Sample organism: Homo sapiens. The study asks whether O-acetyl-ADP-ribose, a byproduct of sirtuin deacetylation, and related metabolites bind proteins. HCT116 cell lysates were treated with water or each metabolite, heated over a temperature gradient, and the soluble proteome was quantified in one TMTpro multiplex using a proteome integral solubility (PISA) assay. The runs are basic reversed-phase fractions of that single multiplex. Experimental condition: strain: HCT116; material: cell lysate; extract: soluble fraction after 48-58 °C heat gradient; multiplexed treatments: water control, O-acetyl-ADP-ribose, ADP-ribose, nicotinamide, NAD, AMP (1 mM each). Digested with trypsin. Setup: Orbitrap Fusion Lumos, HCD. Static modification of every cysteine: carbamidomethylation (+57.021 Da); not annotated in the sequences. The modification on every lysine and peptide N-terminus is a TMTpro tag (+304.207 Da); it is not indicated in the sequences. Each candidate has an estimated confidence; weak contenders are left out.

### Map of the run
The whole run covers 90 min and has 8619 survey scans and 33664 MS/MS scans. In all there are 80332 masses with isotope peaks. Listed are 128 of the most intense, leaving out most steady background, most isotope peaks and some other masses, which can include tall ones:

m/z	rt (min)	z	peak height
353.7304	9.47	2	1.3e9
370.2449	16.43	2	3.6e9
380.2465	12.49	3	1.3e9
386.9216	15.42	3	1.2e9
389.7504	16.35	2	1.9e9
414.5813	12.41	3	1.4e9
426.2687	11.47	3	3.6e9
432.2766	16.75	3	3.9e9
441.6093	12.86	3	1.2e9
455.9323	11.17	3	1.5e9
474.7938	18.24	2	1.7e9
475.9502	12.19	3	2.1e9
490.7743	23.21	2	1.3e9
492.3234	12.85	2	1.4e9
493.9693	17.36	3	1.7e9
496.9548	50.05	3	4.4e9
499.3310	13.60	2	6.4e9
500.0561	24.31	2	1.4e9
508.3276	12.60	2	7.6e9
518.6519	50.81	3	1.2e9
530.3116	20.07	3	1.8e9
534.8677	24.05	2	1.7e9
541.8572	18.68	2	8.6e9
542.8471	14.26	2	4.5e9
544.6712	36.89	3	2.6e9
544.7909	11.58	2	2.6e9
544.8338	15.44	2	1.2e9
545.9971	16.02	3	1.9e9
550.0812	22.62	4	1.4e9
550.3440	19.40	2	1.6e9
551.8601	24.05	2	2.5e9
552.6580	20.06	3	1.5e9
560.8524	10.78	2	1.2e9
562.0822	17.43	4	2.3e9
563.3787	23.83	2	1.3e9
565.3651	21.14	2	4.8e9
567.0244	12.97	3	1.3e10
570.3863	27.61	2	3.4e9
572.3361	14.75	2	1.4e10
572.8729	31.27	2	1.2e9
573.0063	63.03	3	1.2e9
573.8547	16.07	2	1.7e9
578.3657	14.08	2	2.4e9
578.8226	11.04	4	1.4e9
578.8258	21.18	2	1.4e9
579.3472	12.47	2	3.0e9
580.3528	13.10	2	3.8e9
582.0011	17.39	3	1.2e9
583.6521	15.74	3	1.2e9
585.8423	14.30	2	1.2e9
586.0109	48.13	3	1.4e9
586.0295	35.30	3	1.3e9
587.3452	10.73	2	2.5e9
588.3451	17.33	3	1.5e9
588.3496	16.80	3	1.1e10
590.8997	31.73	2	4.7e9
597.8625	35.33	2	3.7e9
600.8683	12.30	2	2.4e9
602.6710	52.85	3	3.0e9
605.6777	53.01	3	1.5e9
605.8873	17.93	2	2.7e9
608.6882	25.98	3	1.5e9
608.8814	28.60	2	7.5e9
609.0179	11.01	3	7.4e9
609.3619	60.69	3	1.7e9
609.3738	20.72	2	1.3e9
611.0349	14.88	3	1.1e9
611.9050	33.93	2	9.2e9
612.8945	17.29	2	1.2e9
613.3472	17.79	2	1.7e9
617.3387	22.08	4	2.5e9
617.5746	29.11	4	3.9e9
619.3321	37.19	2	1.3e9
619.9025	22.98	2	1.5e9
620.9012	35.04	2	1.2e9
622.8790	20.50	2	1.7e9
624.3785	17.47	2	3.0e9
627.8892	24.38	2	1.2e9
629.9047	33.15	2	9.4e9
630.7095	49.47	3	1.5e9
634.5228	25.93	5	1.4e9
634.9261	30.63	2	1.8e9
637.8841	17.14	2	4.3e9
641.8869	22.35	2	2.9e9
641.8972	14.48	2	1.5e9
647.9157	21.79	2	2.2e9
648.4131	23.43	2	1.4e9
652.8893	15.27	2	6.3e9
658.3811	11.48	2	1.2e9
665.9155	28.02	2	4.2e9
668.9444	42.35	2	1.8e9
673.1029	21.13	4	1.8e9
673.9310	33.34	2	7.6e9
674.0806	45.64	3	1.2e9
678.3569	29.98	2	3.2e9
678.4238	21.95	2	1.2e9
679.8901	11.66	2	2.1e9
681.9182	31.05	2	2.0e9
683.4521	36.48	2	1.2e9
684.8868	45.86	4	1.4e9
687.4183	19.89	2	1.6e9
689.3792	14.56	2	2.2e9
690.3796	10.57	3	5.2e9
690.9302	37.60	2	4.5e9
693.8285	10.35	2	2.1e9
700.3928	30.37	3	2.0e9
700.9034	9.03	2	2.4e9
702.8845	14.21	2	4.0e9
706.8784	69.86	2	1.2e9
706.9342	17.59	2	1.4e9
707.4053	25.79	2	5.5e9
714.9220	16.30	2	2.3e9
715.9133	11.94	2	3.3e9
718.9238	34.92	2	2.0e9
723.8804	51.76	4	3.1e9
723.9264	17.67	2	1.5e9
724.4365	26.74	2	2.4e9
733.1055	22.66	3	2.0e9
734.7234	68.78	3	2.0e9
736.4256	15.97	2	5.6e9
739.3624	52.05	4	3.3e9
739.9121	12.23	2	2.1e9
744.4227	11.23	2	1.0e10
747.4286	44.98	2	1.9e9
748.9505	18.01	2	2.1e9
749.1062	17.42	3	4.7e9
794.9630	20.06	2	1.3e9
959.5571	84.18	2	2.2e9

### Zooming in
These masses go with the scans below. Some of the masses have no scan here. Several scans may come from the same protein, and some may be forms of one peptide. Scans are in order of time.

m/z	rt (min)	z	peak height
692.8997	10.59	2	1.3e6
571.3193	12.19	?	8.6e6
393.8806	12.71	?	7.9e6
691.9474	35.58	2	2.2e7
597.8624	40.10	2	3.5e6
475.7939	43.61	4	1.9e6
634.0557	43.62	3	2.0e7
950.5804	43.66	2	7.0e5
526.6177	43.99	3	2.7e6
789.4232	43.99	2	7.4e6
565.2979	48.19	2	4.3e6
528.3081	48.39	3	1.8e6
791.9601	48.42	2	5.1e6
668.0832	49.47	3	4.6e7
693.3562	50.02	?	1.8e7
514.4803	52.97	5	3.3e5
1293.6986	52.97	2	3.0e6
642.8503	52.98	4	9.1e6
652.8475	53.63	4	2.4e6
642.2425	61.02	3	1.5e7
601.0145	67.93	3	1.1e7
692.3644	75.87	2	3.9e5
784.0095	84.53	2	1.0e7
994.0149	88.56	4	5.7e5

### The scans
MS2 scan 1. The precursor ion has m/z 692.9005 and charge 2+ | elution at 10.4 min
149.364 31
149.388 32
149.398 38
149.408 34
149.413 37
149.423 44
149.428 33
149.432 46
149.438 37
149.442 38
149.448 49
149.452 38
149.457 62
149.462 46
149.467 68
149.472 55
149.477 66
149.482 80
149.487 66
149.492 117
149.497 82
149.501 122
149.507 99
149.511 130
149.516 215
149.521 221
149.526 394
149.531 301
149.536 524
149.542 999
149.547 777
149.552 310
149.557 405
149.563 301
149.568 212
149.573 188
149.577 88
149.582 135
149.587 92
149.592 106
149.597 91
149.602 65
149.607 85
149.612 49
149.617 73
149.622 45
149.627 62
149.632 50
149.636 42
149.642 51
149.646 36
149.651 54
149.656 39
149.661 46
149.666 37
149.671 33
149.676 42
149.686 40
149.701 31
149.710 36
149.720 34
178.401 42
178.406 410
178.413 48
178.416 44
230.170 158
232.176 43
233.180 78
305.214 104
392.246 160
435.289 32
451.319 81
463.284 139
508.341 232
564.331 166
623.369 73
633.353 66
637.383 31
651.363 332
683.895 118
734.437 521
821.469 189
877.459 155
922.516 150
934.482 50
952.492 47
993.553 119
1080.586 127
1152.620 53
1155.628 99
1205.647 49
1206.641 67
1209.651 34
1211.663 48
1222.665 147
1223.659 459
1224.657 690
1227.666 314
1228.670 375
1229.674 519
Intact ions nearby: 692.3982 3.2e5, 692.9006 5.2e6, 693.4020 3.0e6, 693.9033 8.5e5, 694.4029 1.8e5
Hits: {"SATSPEGK": "confident"}
Fragment annotation: {"305.214": "tag ion", "392.246": "b1", "435.289": "a2", "451.319": "y1", "463.284": "b2", "508.341": "y2", "564.331": "b3", "623.369": "a4", "633.353": "b4-H2O", "637.383": "y3", "651.363": "b4", "683.895": "prec-H2O++", "734.437": "y4", "821.469": "y5", "877.459": "b6", "922.516": "y6", "934.482": "b7", "993.553": "y7"}

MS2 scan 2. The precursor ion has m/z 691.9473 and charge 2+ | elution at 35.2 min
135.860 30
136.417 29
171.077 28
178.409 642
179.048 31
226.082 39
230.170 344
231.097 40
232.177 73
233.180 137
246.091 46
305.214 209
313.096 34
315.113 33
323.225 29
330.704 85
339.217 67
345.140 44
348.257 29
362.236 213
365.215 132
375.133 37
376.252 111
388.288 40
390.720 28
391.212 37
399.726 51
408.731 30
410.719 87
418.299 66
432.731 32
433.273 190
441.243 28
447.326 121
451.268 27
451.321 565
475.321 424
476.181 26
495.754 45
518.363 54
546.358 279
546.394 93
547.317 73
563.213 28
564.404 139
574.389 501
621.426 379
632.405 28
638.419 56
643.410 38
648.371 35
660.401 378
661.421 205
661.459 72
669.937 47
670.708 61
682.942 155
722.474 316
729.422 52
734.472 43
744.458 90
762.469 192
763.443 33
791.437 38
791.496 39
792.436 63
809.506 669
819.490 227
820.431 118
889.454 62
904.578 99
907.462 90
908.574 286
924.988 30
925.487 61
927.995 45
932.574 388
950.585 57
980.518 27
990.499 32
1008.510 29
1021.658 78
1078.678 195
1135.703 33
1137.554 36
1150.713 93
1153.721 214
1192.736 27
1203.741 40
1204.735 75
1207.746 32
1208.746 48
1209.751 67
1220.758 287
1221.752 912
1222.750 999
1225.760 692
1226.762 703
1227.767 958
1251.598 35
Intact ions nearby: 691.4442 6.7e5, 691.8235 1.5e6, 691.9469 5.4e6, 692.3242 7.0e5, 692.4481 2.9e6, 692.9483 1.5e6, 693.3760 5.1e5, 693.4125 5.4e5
Hits: {"GLVSTGLK": "confident"}
Fragment annotation: {"305.214": "tag ion", "362.236": "b1", "447.326": "a2", "451.321": "y1", "475.321": "b2", "546.394": "a3", "564.404": "y2", "574.389": "b3", "621.426": "y3", "643.410": "b4-H2O", "661.421": "b4", "682.942": "prec-H2O++", "722.474": "y4", "734.472": "a5", "744.458": "b5-H2O", "762.469": "b5", "791.496": "y5-H2O", "809.506": "y5", "819.490": "b6", "904.578": "a7", "908.574": "y6", "932.574": "b7", "1021.658": "y7"}

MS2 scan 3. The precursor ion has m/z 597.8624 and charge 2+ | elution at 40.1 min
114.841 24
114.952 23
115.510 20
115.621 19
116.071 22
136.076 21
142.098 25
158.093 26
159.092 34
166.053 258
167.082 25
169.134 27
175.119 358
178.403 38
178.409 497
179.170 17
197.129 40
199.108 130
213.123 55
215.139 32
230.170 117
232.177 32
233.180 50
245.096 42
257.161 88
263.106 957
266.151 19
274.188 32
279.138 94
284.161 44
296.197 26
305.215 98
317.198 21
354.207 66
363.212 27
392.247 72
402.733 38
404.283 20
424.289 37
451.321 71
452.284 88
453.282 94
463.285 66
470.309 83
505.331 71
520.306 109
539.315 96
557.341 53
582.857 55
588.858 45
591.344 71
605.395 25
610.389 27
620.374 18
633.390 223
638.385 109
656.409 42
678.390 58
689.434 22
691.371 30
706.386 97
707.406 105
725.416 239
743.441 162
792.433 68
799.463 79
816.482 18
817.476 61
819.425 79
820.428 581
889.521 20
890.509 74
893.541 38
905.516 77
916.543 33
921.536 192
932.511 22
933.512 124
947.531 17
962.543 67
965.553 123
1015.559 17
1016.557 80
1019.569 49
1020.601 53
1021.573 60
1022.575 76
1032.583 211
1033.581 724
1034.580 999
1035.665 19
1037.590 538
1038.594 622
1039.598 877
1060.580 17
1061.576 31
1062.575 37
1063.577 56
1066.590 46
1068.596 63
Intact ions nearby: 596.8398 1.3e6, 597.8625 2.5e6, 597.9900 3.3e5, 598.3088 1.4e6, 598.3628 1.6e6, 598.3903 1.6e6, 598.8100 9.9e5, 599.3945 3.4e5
Hits: {"FSVSPVVR": "confident"}
Fragment annotation: {"158.093": "y1-NH3", "175.119": "y1", "257.161": "y2-NH3", "274.188": "y2", "305.215": "tag ion", "424.289": "a1", "452.284": "b1", "453.282": "y4-NH3", "470.309": "y4", "539.315": "b2", "557.341": "y5", "588.858": "prec-H2O++", "610.389": "a3", "620.374": "b3-H2O", "638.385": "b3", "656.409": "y6", "707.406": "b4-H2O", "725.416": "b4", "743.441": "y7", "893.541": "a6", "921.536": "b6", "1020.601": "b7"}

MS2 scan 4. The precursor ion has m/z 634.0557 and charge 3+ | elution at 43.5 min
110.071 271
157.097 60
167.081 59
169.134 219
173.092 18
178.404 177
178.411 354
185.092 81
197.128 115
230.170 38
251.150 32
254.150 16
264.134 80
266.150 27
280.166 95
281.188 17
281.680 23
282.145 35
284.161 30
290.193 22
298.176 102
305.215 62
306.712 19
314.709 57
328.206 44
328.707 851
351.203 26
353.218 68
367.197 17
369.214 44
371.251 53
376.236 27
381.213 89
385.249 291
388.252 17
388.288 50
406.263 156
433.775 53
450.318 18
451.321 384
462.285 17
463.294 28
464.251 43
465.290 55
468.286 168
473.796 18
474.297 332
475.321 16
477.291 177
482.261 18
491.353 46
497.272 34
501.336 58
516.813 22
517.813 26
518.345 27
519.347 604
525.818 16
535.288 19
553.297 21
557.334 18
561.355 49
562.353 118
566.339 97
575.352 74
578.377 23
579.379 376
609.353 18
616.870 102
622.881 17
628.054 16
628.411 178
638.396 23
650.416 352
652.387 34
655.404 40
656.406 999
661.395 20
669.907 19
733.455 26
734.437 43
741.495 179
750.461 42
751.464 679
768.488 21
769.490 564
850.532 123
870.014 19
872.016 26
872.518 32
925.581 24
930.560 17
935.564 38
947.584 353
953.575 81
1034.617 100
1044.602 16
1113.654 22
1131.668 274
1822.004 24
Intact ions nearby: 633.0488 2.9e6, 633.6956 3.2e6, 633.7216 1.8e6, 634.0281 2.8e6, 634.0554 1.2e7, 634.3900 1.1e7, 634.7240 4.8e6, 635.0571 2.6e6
Hits: {"TIHLPSPVTAQK": "confident"}
Fragment annotation: {"110.071": "Imm-H", "157.097": "int. PS-CO", "167.081": "int. PS-H2O", "169.134": "int. PV-CO", "173.092": "int. TA", "185.092": "int. PS", "197.128": "int. PV", "251.150": "int. IH", "264.134": "int. PSP-H2O", "266.150": "int. SPV-H2O", "280.166": "int. LPS-H2O", "281.680": "y2-NH3++", "282.145": "int. PSP", "284.161": "int. SPV", "290.193": "y2++", "298.176": "int. LPS", "305.215": "tag ion", "328.707": "b3++", "369.214": "int. PVTA", "376.236": "y4++", "381.213": "int. PSPV", "385.249": "b4++", "406.263": "b1", "433.775": "b5++", "451.321": "y1", "465.290": "y6-H2O++", "468.286": "b6-H2O++", "474.297": "y6++", "477.291": "b6++", "482.261": "int. PSPVT", "491.353": "a2", "497.272": "int. PVTAQ", "501.336": "b2-H2O", "516.813": "b7-H2O++", "517.813": "y7++", "519.347": "b2", "525.818": "b7++", "553.297": "int. PSPVTA", "557.334": "y8-H2O++", "562.353": "y2-NH3", "566.339": "y8++", "575.352": "b8++", "579.379": "y2", "616.870": "b9-H2O++", "622.881": "y9++", "628.054": "prec-H2O+++", "628.411": "a3", "638.396": "b3-H2O", "650.416": "y3", "652.387": "b10-H2O++", "656.406": "b3", "661.395": "b10++", "733.455": "y4-H2O", "734.437": "y4-NH3", "741.495": "a4", "751.464": "y4", "769.490": "b4", "850.532": "y5", "925.581": "a6", "930.560": "y6-NH3", "935.564": "b6-H2O", "947.584": "y6", "953.575": "b6", "1034.617": "y7", "1113.654": "y8-H2O", "1131.668": "y8"}

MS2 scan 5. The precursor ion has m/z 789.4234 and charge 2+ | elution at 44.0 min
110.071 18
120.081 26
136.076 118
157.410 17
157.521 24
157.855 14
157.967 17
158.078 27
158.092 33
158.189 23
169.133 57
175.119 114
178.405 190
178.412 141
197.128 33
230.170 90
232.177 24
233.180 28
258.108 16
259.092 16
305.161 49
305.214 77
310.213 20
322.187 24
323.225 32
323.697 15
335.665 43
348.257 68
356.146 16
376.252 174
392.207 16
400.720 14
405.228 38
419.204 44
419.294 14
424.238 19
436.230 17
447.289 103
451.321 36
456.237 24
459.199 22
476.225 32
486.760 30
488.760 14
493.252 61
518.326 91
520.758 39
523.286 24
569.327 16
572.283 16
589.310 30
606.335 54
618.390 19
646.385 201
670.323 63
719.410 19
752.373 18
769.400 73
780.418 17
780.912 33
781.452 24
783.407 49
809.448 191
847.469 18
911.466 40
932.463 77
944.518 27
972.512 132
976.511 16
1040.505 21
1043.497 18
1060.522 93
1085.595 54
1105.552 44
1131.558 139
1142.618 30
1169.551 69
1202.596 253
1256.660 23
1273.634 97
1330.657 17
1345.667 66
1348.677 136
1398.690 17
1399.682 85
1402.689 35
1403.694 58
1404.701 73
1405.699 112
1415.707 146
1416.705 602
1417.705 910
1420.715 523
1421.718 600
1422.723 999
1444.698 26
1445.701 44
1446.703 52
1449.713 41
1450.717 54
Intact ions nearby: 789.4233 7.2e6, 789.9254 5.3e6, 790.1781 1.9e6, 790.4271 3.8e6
Hits: {"AAAQYYLGNFR": "confident"}
Fragment annotation: {"120.081": "Imm-F", "136.076": "Imm-Y", "158.092": "y1-NH3", "175.119": "y1", "305.161": "y2-NH3", "305.214": "tag ion", "322.187": "y2", "348.257": "a1", "376.252": "b1", "419.204": "y3-NH3", "419.294": "a2", "436.230": "y3", "447.289": "b2", "476.225": "y4-NH3", "493.252": "y4", "518.326": "b3", "589.310": "y5-NH3", "606.335": "y5", "618.390": "a4", "646.385": "b4", "752.373": "y6-NH3", "769.400": "y6", "780.418": "prec-H2O++", "780.912": "prec-NH3++", "781.452": "a5", "809.448": "b5", "932.463": "y7", "944.518": "a6", "972.512": "b6", "1043.497": "y8-NH3", "1060.522": "y8", "1085.595": "b7", "1131.558": "y9", "1142.618": "b8", "1202.596": "y10", "1256.660": "b9"}

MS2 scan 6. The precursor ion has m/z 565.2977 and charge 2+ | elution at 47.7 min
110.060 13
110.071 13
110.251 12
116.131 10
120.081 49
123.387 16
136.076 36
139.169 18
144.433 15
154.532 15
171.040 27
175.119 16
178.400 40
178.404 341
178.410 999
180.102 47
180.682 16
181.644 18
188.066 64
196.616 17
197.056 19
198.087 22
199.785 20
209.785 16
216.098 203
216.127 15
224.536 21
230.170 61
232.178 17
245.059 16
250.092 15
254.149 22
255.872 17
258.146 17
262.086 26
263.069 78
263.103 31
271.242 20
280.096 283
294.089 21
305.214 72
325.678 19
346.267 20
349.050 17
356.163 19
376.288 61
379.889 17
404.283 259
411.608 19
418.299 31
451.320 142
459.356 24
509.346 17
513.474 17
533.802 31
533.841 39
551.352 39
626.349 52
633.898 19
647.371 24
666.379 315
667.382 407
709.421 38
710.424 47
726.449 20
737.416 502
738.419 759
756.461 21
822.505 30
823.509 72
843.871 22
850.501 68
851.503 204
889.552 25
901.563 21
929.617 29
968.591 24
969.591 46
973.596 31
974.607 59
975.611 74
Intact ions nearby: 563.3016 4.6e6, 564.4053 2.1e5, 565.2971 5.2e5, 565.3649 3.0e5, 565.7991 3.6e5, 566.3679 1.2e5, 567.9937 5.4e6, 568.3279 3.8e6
Hits: {"VFDAIM[Oxidation]N": "fairly confident"}
Fragment annotation: {"120.081": "Imm-F", "216.098": "y2-CH4SO", "262.086": "y2-H2O", "263.069": "y2-NH3", "280.096": "y2", "305.214": "tag ion", "376.288": "a1", "404.283": "b1", "551.352": "b2", "666.379": "b3", "709.421": "a4", "737.416": "b4", "822.505": "a5", "850.501": "b5"}

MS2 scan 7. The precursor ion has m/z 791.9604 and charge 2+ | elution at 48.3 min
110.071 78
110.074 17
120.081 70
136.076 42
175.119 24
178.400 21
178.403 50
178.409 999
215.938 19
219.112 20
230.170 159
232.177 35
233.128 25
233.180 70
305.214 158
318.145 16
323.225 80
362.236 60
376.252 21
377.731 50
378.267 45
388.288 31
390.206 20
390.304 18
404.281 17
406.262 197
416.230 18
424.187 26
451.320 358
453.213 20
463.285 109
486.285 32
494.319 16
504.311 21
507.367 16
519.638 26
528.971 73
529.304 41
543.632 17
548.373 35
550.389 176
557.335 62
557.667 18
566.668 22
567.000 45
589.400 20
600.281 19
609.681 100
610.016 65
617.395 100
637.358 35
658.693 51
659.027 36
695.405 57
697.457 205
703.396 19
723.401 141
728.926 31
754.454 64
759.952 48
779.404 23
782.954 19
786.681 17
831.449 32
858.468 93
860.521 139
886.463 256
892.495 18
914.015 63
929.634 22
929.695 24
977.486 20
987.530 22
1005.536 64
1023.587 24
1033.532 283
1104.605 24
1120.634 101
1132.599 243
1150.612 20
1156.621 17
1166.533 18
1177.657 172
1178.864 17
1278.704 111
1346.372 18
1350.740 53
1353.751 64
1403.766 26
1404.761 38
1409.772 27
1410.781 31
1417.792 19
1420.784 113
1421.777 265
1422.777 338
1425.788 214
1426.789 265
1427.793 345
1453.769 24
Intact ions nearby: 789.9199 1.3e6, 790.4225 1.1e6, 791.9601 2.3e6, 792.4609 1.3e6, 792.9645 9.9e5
Hits: {"TGPYYFVK": "confident"}
Fragment annotation: {"120.081": "Imm-F", "136.076": "Imm-Y", "305.214": "tag ion", "318.145": "int. GPY", "378.267": "a1", "406.262": "b1", "424.187": "int. PYY", "451.320": "y1", "463.285": "b2", "550.389": "y2", "695.405": "a4", "697.457": "y3", "723.401": "b4", "782.954": "prec-H2O++", "858.468": "a5", "860.521": "y4", "886.463": "b5", "1005.536": "a6", "1023.587": "y5", "1033.532": "b6", "1104.605": "a7", "1120.634": "y6", "1132.599": "b7", "1177.657": "y7"}

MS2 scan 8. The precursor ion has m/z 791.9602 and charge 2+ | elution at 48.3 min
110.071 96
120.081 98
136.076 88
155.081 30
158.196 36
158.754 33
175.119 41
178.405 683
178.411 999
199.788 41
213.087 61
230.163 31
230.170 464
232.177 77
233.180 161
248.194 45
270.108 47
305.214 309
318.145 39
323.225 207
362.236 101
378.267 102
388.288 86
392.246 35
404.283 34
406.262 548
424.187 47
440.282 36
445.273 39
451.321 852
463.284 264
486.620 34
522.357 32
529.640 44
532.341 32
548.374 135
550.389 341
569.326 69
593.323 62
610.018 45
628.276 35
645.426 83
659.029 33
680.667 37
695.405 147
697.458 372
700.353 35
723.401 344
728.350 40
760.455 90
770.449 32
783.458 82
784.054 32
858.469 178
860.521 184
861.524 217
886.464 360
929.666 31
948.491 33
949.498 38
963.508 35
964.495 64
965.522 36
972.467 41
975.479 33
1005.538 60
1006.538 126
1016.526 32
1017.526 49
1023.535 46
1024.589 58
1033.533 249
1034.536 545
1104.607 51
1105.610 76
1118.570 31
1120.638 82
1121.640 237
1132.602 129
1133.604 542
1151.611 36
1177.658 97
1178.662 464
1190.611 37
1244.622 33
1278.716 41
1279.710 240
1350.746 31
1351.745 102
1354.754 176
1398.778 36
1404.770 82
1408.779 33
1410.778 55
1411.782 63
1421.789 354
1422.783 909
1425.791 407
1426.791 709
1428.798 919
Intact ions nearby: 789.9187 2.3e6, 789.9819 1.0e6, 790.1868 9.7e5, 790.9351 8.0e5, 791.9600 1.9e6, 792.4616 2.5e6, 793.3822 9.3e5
The same precursor as scan 7 and at about the same time. The peaks in common include that scan's b6, b7, y1, y2, y3, y4, y6 and y7.
Hits: {"TGPYYFVK": "confident"}
Fragment annotation: {"120.081": "Imm-F", "136.076": "Imm-Y", "305.214": "tag ion", "318.145": "int. GPY", "378.267": "a1", "406.262": "b1", "424.187": "int. PYY", "445.273": "b2-H2O", "451.321": "y1", "463.284": "b2", "532.341": "a3", "550.389": "y2", "695.405": "a4", "697.458": "y3", "723.401": "b4", "858.469": "a5", "860.521": "y4", "886.464": "b5", "1005.538": "a6", "1033.533": "b6", "1104.607": "a7", "1120.638": "y6", "1132.602": "b7", "1177.658": "y7"}

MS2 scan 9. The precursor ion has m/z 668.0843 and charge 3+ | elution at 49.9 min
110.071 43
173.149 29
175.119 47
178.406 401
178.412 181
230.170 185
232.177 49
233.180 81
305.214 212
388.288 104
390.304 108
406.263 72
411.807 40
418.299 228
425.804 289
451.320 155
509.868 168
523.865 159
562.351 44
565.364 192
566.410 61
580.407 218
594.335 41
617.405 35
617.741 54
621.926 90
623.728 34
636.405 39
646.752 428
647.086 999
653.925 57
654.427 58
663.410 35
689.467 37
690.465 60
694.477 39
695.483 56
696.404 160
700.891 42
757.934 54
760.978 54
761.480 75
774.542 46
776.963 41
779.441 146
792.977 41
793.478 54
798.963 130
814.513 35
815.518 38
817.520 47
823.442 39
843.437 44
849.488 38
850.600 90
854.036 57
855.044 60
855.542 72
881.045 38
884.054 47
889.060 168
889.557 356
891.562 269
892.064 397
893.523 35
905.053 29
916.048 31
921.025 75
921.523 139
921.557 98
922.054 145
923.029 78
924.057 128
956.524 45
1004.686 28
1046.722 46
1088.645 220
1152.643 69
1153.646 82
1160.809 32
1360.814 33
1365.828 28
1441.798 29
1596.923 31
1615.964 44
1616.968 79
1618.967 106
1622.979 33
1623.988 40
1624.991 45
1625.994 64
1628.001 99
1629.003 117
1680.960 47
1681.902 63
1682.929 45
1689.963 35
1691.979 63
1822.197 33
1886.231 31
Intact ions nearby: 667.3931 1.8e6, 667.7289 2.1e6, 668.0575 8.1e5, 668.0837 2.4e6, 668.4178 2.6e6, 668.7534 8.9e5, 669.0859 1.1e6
Hits: {"IKPVLM[Oxidation]MNK": "confident"}
Fragment annotation: {"305.214": "tag ion", "390.304": "a1", "418.299": "b1", "425.804": "b2++", "451.320": "y1", "523.865": "b4++", "565.364": "y2", "580.407": "b5++", "646.752": "prec-CH4SO+++", "653.925": "b6++", "654.427": "b6++ isotope", "696.404": "y3", "760.978": "y8-CH4SO++", "761.480": "y8-CH4SO++ isotope", "779.441": "y4-CH4SO", "792.977": "y8++", "793.478": "y8++ isotope", "843.437": "y4", "850.600": "b2", "956.524": "y5", "1046.722": "b4", "1088.645": "y7-CH4SO", "1152.643": "y7", "1153.646": "y7 isotope"}

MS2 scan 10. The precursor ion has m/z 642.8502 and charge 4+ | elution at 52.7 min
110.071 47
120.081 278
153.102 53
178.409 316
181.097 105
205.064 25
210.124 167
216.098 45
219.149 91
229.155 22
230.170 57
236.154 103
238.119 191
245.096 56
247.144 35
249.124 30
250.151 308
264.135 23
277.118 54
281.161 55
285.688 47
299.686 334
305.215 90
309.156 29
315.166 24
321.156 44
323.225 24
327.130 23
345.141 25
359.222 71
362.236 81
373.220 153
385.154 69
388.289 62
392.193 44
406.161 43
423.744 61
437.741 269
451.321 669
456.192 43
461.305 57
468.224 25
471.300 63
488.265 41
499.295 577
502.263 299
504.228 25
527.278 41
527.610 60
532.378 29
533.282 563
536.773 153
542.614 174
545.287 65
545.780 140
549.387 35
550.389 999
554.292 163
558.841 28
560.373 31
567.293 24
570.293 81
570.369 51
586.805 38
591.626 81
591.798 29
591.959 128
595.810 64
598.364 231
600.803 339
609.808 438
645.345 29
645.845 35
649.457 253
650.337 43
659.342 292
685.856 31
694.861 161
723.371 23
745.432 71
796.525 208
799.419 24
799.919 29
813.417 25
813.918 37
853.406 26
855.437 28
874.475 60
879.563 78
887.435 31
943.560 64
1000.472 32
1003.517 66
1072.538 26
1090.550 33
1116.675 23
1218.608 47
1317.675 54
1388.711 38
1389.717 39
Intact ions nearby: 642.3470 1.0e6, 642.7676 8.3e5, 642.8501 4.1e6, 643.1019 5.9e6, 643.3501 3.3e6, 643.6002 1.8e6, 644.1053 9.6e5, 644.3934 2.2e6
Hits: {"GHVFEESQVAGT[Dehydrated]PM[Oxidation]FVVK": "fairly confident"}
Fragment annotation: {"110.071": "Imm-H", "120.081": "Imm-F", "153.102": "int. T[Dehydrated]P-CO", "181.097": "int. T[Dehydrated]P", "216.098": "int. SQ", "219.149": "int. VF-CO", "238.119": "int. GT[Dehydrated]P", "245.096": "int. PM[Oxidation]", "247.144": "int. VF", "249.124": "int. FE-CO", "250.151": "b2++", "277.118": "int. FE", "299.686": "b3++", "305.215": "tag ion", "309.156": "int. AGT[Dehydrated]P", "315.166": "int. SQV", "327.130": "int. ESQ-H2O", "345.141": "int. ESQ", "362.236": "b1", "373.220": "b4++", "385.154": "int. GT[Dehydrated]PM[Oxidation]", "406.161": "int. FEE", "437.741": "b5++", "451.321": "y1", "471.300": "a2", "499.295": "b2", "502.263": "b6++", "532.378": "y2-H2O", "536.773": "b7-H2O++", "545.780": "b7++", "550.389": "y2", "570.369": "a3", "598.364": "b3", "600.803": "b8-H2O++", "609.808": "b8++", "649.457": "y3", "650.337": "b9-H2O++", "659.342": "b9++", "685.856": "b10-H2O++", "694.861": "b10++", "723.371": "b11++", "745.432": "b4", "796.525": "y4", "813.417": "b13++", "813.918": "b13++ isotope", "874.475": "b5", "879.563": "y5-CH4SO", "943.560": "y5", "1003.517": "b6", "1072.538": "b7-H2O", "1090.550": "b7", "1116.675": "y8-CH4SO", "1218.608": "b8", "1317.675": "b9", "1388.711": "b10", "1389.717": "b10 isotope"}

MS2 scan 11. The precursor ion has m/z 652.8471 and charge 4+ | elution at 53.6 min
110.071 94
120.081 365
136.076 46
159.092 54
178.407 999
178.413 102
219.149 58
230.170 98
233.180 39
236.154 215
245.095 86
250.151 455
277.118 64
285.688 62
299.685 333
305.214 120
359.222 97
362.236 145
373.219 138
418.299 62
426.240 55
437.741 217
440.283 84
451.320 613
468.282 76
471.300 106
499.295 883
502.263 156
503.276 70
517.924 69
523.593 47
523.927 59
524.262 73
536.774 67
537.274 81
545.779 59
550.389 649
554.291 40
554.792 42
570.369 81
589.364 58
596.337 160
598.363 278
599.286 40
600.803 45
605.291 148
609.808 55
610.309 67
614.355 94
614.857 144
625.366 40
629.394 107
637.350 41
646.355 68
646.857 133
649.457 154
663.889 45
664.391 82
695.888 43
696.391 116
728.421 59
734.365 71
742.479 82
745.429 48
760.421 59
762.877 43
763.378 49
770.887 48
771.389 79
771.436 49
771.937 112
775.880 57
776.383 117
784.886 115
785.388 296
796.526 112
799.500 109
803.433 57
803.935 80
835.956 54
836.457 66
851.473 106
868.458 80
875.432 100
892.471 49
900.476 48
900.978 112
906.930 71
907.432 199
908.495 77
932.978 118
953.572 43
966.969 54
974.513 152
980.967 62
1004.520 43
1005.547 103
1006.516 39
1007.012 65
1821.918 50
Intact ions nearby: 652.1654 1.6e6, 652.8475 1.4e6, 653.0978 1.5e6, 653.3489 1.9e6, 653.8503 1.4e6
Hits: unidentified

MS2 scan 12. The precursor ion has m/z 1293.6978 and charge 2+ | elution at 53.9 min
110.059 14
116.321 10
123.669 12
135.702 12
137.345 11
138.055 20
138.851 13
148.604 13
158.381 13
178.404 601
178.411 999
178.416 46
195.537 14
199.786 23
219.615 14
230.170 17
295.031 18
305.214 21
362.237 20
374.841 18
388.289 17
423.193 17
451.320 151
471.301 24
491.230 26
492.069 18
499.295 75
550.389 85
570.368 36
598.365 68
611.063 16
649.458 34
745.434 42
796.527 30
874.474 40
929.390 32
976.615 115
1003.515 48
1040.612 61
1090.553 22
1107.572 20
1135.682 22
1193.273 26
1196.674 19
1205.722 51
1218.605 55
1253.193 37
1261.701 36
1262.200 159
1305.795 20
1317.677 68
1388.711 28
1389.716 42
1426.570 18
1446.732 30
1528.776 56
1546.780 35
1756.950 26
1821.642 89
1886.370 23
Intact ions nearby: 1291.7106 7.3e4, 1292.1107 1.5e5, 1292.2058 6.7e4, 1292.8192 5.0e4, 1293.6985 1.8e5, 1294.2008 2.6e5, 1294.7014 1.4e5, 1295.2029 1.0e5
Against scan 10, this peptide measures about 18.01 Da heavier. The peaks in common include scan 10's b7, b8, b9, b10, y1, y2, y3 and y4.
Hits: {"GHVFEESQVAGTPM[Oxidation]FVVK": "confident"}
Fragment annotation: {"305.214": "tag ion", "362.237": "b1", "451.320": "y1", "471.301": "a2", "491.230": "int. PM[Oxidation]FV", "499.295": "b2", "550.389": "y2", "570.368": "a3", "598.365": "b3", "649.458": "y3", "745.434": "b4", "796.527": "y4", "874.474": "b5", "976.615": "y6-CH4SO", "1003.515": "b6", "1040.612": "y6", "1090.553": "b7", "1205.722": "y9-CH4SO", "1218.605": "b8", "1261.701": "prec-CH4SO++", "1317.677": "b9", "1388.711": "b10", "1389.716": "b10 isotope", "1528.776": "b12-H2O", "1546.780": "b12"}

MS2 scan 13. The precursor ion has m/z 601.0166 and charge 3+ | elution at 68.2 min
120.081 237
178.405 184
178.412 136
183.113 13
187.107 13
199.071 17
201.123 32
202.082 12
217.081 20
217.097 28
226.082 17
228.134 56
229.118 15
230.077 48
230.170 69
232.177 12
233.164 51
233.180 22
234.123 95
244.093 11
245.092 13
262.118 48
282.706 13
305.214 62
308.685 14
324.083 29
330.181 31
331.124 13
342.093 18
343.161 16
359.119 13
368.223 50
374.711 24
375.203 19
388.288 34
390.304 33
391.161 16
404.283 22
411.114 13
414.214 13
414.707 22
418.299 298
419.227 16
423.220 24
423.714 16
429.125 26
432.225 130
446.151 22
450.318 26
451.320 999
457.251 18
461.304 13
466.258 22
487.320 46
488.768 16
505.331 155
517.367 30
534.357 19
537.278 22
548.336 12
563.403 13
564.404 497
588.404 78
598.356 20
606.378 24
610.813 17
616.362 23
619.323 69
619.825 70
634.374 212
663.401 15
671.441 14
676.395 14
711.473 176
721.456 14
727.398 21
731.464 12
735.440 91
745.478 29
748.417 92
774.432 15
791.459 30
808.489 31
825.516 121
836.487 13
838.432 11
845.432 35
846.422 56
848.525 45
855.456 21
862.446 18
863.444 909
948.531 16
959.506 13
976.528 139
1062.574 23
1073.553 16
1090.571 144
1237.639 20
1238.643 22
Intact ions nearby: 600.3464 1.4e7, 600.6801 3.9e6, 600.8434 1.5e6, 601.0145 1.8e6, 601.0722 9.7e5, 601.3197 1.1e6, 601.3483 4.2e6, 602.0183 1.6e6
Hits: {"LSENDLNFIK": "confident"}
Fragment annotation: {"120.081": "Imm-F", "199.071": "int. SE-H2O", "201.123": "int. DL-CO", "202.082": "int. ND-CO", "217.081": "int. SE", "226.082": "int. EN-H2O", "228.134": "int. LN", "229.118": "int. DL", "230.077": "int. ND", "234.123": "int. NF-CO", "244.093": "int. EN", "262.118": "int. NF", "282.706": "y2++", "305.214": "tag ion", "331.124": "int. SEN", "343.161": "int. NDL", "359.119": "int. END", "375.203": "int. LNF", "390.304": "a1", "418.299": "b1", "446.151": "int. SEND", "451.320": "y1", "487.320": "b2-H2O", "505.331": "b2", "564.404": "y2", "606.378": "a3", "616.362": "b3-H2O", "634.374": "b3", "711.473": "y3", "748.417": "b4", "808.489": "y4-NH3", "825.516": "y4", "845.432": "b5-H2O", "846.422": "b5-NH3", "863.444": "b5", "948.531": "a6", "959.506": "b6-NH3", "976.528": "b6", "1062.574": "a7", "1073.553": "b7-NH3", "1090.571": "b7", "1237.639": "b8", "1238.643": "b8 isotope"}

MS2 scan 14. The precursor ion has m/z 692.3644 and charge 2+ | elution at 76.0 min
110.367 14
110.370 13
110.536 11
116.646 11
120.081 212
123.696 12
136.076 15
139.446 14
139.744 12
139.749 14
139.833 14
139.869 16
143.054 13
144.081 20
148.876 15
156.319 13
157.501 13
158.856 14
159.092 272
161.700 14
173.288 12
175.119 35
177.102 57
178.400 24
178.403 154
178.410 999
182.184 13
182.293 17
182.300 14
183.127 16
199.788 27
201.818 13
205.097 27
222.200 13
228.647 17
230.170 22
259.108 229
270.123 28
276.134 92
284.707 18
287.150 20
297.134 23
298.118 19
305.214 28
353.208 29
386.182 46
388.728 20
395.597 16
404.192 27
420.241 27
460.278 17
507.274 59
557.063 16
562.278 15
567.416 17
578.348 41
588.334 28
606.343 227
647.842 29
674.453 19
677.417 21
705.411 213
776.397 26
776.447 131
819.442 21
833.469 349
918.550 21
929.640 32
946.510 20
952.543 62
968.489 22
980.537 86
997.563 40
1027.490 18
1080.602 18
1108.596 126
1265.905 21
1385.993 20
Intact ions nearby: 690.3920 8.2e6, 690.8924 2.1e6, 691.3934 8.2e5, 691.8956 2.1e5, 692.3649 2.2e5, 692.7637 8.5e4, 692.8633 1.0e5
Hits: {"DSVVAGFQWA": "confident"}
Fragment annotation: {"120.081": "Imm-F", "159.092": "Imm-W", "177.102": "int. GF-CO", "205.097": "int. GF", "276.134": "y2", "305.214": "tag ion", "386.182": "y3-H2O", "404.192": "y3", "420.241": "b1", "507.274": "b2", "578.348": "a3", "588.334": "b3-H2O", "606.343": "b3", "677.417": "a4", "705.411": "b4", "776.447": "b5", "833.469": "b6", "952.543": "a7", "980.537": "b7", "1080.602": "a8", "1108.596": "b8"}

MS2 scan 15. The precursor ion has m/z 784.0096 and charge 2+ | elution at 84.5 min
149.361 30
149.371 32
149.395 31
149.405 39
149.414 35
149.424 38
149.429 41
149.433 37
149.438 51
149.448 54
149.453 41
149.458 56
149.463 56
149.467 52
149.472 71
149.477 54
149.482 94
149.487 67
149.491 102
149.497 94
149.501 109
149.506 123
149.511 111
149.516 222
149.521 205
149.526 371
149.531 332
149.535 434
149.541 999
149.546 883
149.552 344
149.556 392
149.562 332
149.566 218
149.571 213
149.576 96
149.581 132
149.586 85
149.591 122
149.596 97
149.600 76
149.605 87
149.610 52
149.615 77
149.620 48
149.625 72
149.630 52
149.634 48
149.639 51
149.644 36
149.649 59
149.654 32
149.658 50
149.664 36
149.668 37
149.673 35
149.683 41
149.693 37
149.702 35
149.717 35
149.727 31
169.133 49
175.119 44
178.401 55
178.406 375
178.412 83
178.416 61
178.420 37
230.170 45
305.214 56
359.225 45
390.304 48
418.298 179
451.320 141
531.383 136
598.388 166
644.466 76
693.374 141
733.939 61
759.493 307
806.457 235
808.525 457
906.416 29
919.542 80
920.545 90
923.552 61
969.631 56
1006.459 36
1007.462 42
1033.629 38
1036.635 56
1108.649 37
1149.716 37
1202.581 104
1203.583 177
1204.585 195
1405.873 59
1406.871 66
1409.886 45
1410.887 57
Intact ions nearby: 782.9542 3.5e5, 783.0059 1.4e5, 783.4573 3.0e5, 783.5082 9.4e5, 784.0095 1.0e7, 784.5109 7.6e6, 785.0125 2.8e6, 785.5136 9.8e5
Hits: {"LILDPIFK": "leaning"}
Fragment annotation: {"305.214": "tag ion", "390.304": "a1", "418.298": "b1", "451.320": "y1", "531.383": "b2", "598.388": "y2", "644.466": "b3", "759.493": "b4", "808.525": "y4", "923.552": "y5", "969.631": "b6", "1036.635": "y6", "1149.716": "y7"}

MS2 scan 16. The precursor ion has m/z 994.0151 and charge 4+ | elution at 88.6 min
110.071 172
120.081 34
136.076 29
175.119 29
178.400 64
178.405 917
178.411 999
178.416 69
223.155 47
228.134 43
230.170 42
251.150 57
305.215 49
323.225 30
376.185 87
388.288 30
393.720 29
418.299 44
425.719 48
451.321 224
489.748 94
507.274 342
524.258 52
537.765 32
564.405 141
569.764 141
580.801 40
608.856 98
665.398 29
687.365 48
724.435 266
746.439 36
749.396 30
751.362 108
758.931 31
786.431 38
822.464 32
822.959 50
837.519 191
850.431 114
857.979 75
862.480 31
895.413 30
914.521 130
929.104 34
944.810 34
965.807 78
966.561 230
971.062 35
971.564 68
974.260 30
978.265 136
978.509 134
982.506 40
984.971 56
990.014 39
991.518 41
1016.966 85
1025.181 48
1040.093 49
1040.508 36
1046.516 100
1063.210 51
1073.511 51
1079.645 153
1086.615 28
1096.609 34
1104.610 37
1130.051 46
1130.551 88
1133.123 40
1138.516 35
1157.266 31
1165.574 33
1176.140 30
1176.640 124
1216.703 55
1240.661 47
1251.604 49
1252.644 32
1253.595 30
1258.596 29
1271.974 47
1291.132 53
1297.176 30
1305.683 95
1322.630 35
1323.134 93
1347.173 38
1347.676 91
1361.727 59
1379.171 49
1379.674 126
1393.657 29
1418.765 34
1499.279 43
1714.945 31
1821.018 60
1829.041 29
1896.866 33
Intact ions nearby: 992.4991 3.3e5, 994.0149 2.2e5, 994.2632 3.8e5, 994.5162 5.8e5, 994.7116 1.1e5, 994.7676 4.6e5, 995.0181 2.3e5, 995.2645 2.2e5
Hits: {"SDPM[Oxidation]VQCIIEESGEHIIAGAGELHLEICLK": "confident"}
Fragment annotation: {"110.071": "Imm-H", "305.215": "tag ion", "451.321": "y1", "507.274": "b2", "564.405": "y2", "608.856": "y7++", "665.398": "y8++", "687.365": "b4-CH4SO", "724.435": "y3", "751.362": "b4", "786.431": "b5-CH4SO", "822.464": "y12++", "822.959": "y12++ isotope", "837.519": "y4", "850.431": "b5", "857.979": "y13++", "914.521": "y14++", "966.561": "y5", "971.062": "y15++", "971.564": "y15++ isotope", "1016.966": "b15++", "1073.511": "b16++", "1079.645": "y6", "1130.051": "b17++", "1130.551": "b17++ isotope", "1138.516": "b7", "1165.574": "b18++", "1176.140": "y19++", "1216.703": "y7", "1240.661": "y20++", "1251.604": "b8", "1322.630": "b22++", "1323.134": "b22++ isotope", "1361.727": "y22++", "1379.171": "b23++", "1379.674": "b23++ isotope", "1714.945": "y13"}

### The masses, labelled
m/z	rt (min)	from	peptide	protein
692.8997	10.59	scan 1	SATSPEGK	EEF2
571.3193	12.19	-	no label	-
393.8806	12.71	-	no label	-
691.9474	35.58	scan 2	GLVSTGLK	EEF2
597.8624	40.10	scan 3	FSVSPVVR	EEF2
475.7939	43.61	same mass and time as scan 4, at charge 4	TIHLPSPVTAQK	EEF2
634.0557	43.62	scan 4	TIHLPSPVTAQK	EEF2
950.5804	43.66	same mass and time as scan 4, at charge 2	TIHLPSPVTAQK	EEF2
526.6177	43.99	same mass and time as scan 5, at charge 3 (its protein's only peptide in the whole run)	AAAQYYLGNFR	TTC4 (rests on one peptide)
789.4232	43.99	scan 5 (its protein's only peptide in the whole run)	AAAQYYLGNFR	TTC4 (rests on one peptide)
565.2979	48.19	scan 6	VFDAIM[Oxidation]N	EEF2
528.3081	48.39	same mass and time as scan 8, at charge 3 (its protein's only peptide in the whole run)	TGPYYFVK	RPP40 (rests on one peptide)
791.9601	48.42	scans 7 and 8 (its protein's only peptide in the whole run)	TGPYYFVK	RPP40 (rests on one peptide)
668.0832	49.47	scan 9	IKPVLM[Oxidation]MNK	EEF2
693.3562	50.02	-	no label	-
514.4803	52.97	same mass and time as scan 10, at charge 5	GHVFEESQVAGT[Dehydrated]PM[Oxidation]FVVK	EEF2
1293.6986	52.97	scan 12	GHVFEESQVAGTPM[Oxidation]FVVK	EEF2
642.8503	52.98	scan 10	GHVFEESQVAGT[Dehydrated]PM[Oxidation]FVVK	EEF2
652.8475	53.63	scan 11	no label	-
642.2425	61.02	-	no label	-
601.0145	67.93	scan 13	LSENDLNFIK	EEF2
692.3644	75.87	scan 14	DSVVAGFQWA	EEF2
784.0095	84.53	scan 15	LILDPIFK (uncertain)	EEF2, if the peptide is right
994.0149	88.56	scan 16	SDPM[Oxidation]VQCIIEESGEHIIAGAGELHLEICLK	EEF2

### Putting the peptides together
- Scans 1, 2, 3, 4, 6, 9, 10, 12, 13, 14 and 16: 10 peptides of Elongation factor 2 (EEF2, P13639). These scans cover residues 81-90, 151-159, 276-283, 300-306, 355-366, 419-426, 499-506, 530-559, 677-686 and 768-785 of its 858 residues. Scan 15 may belong here too.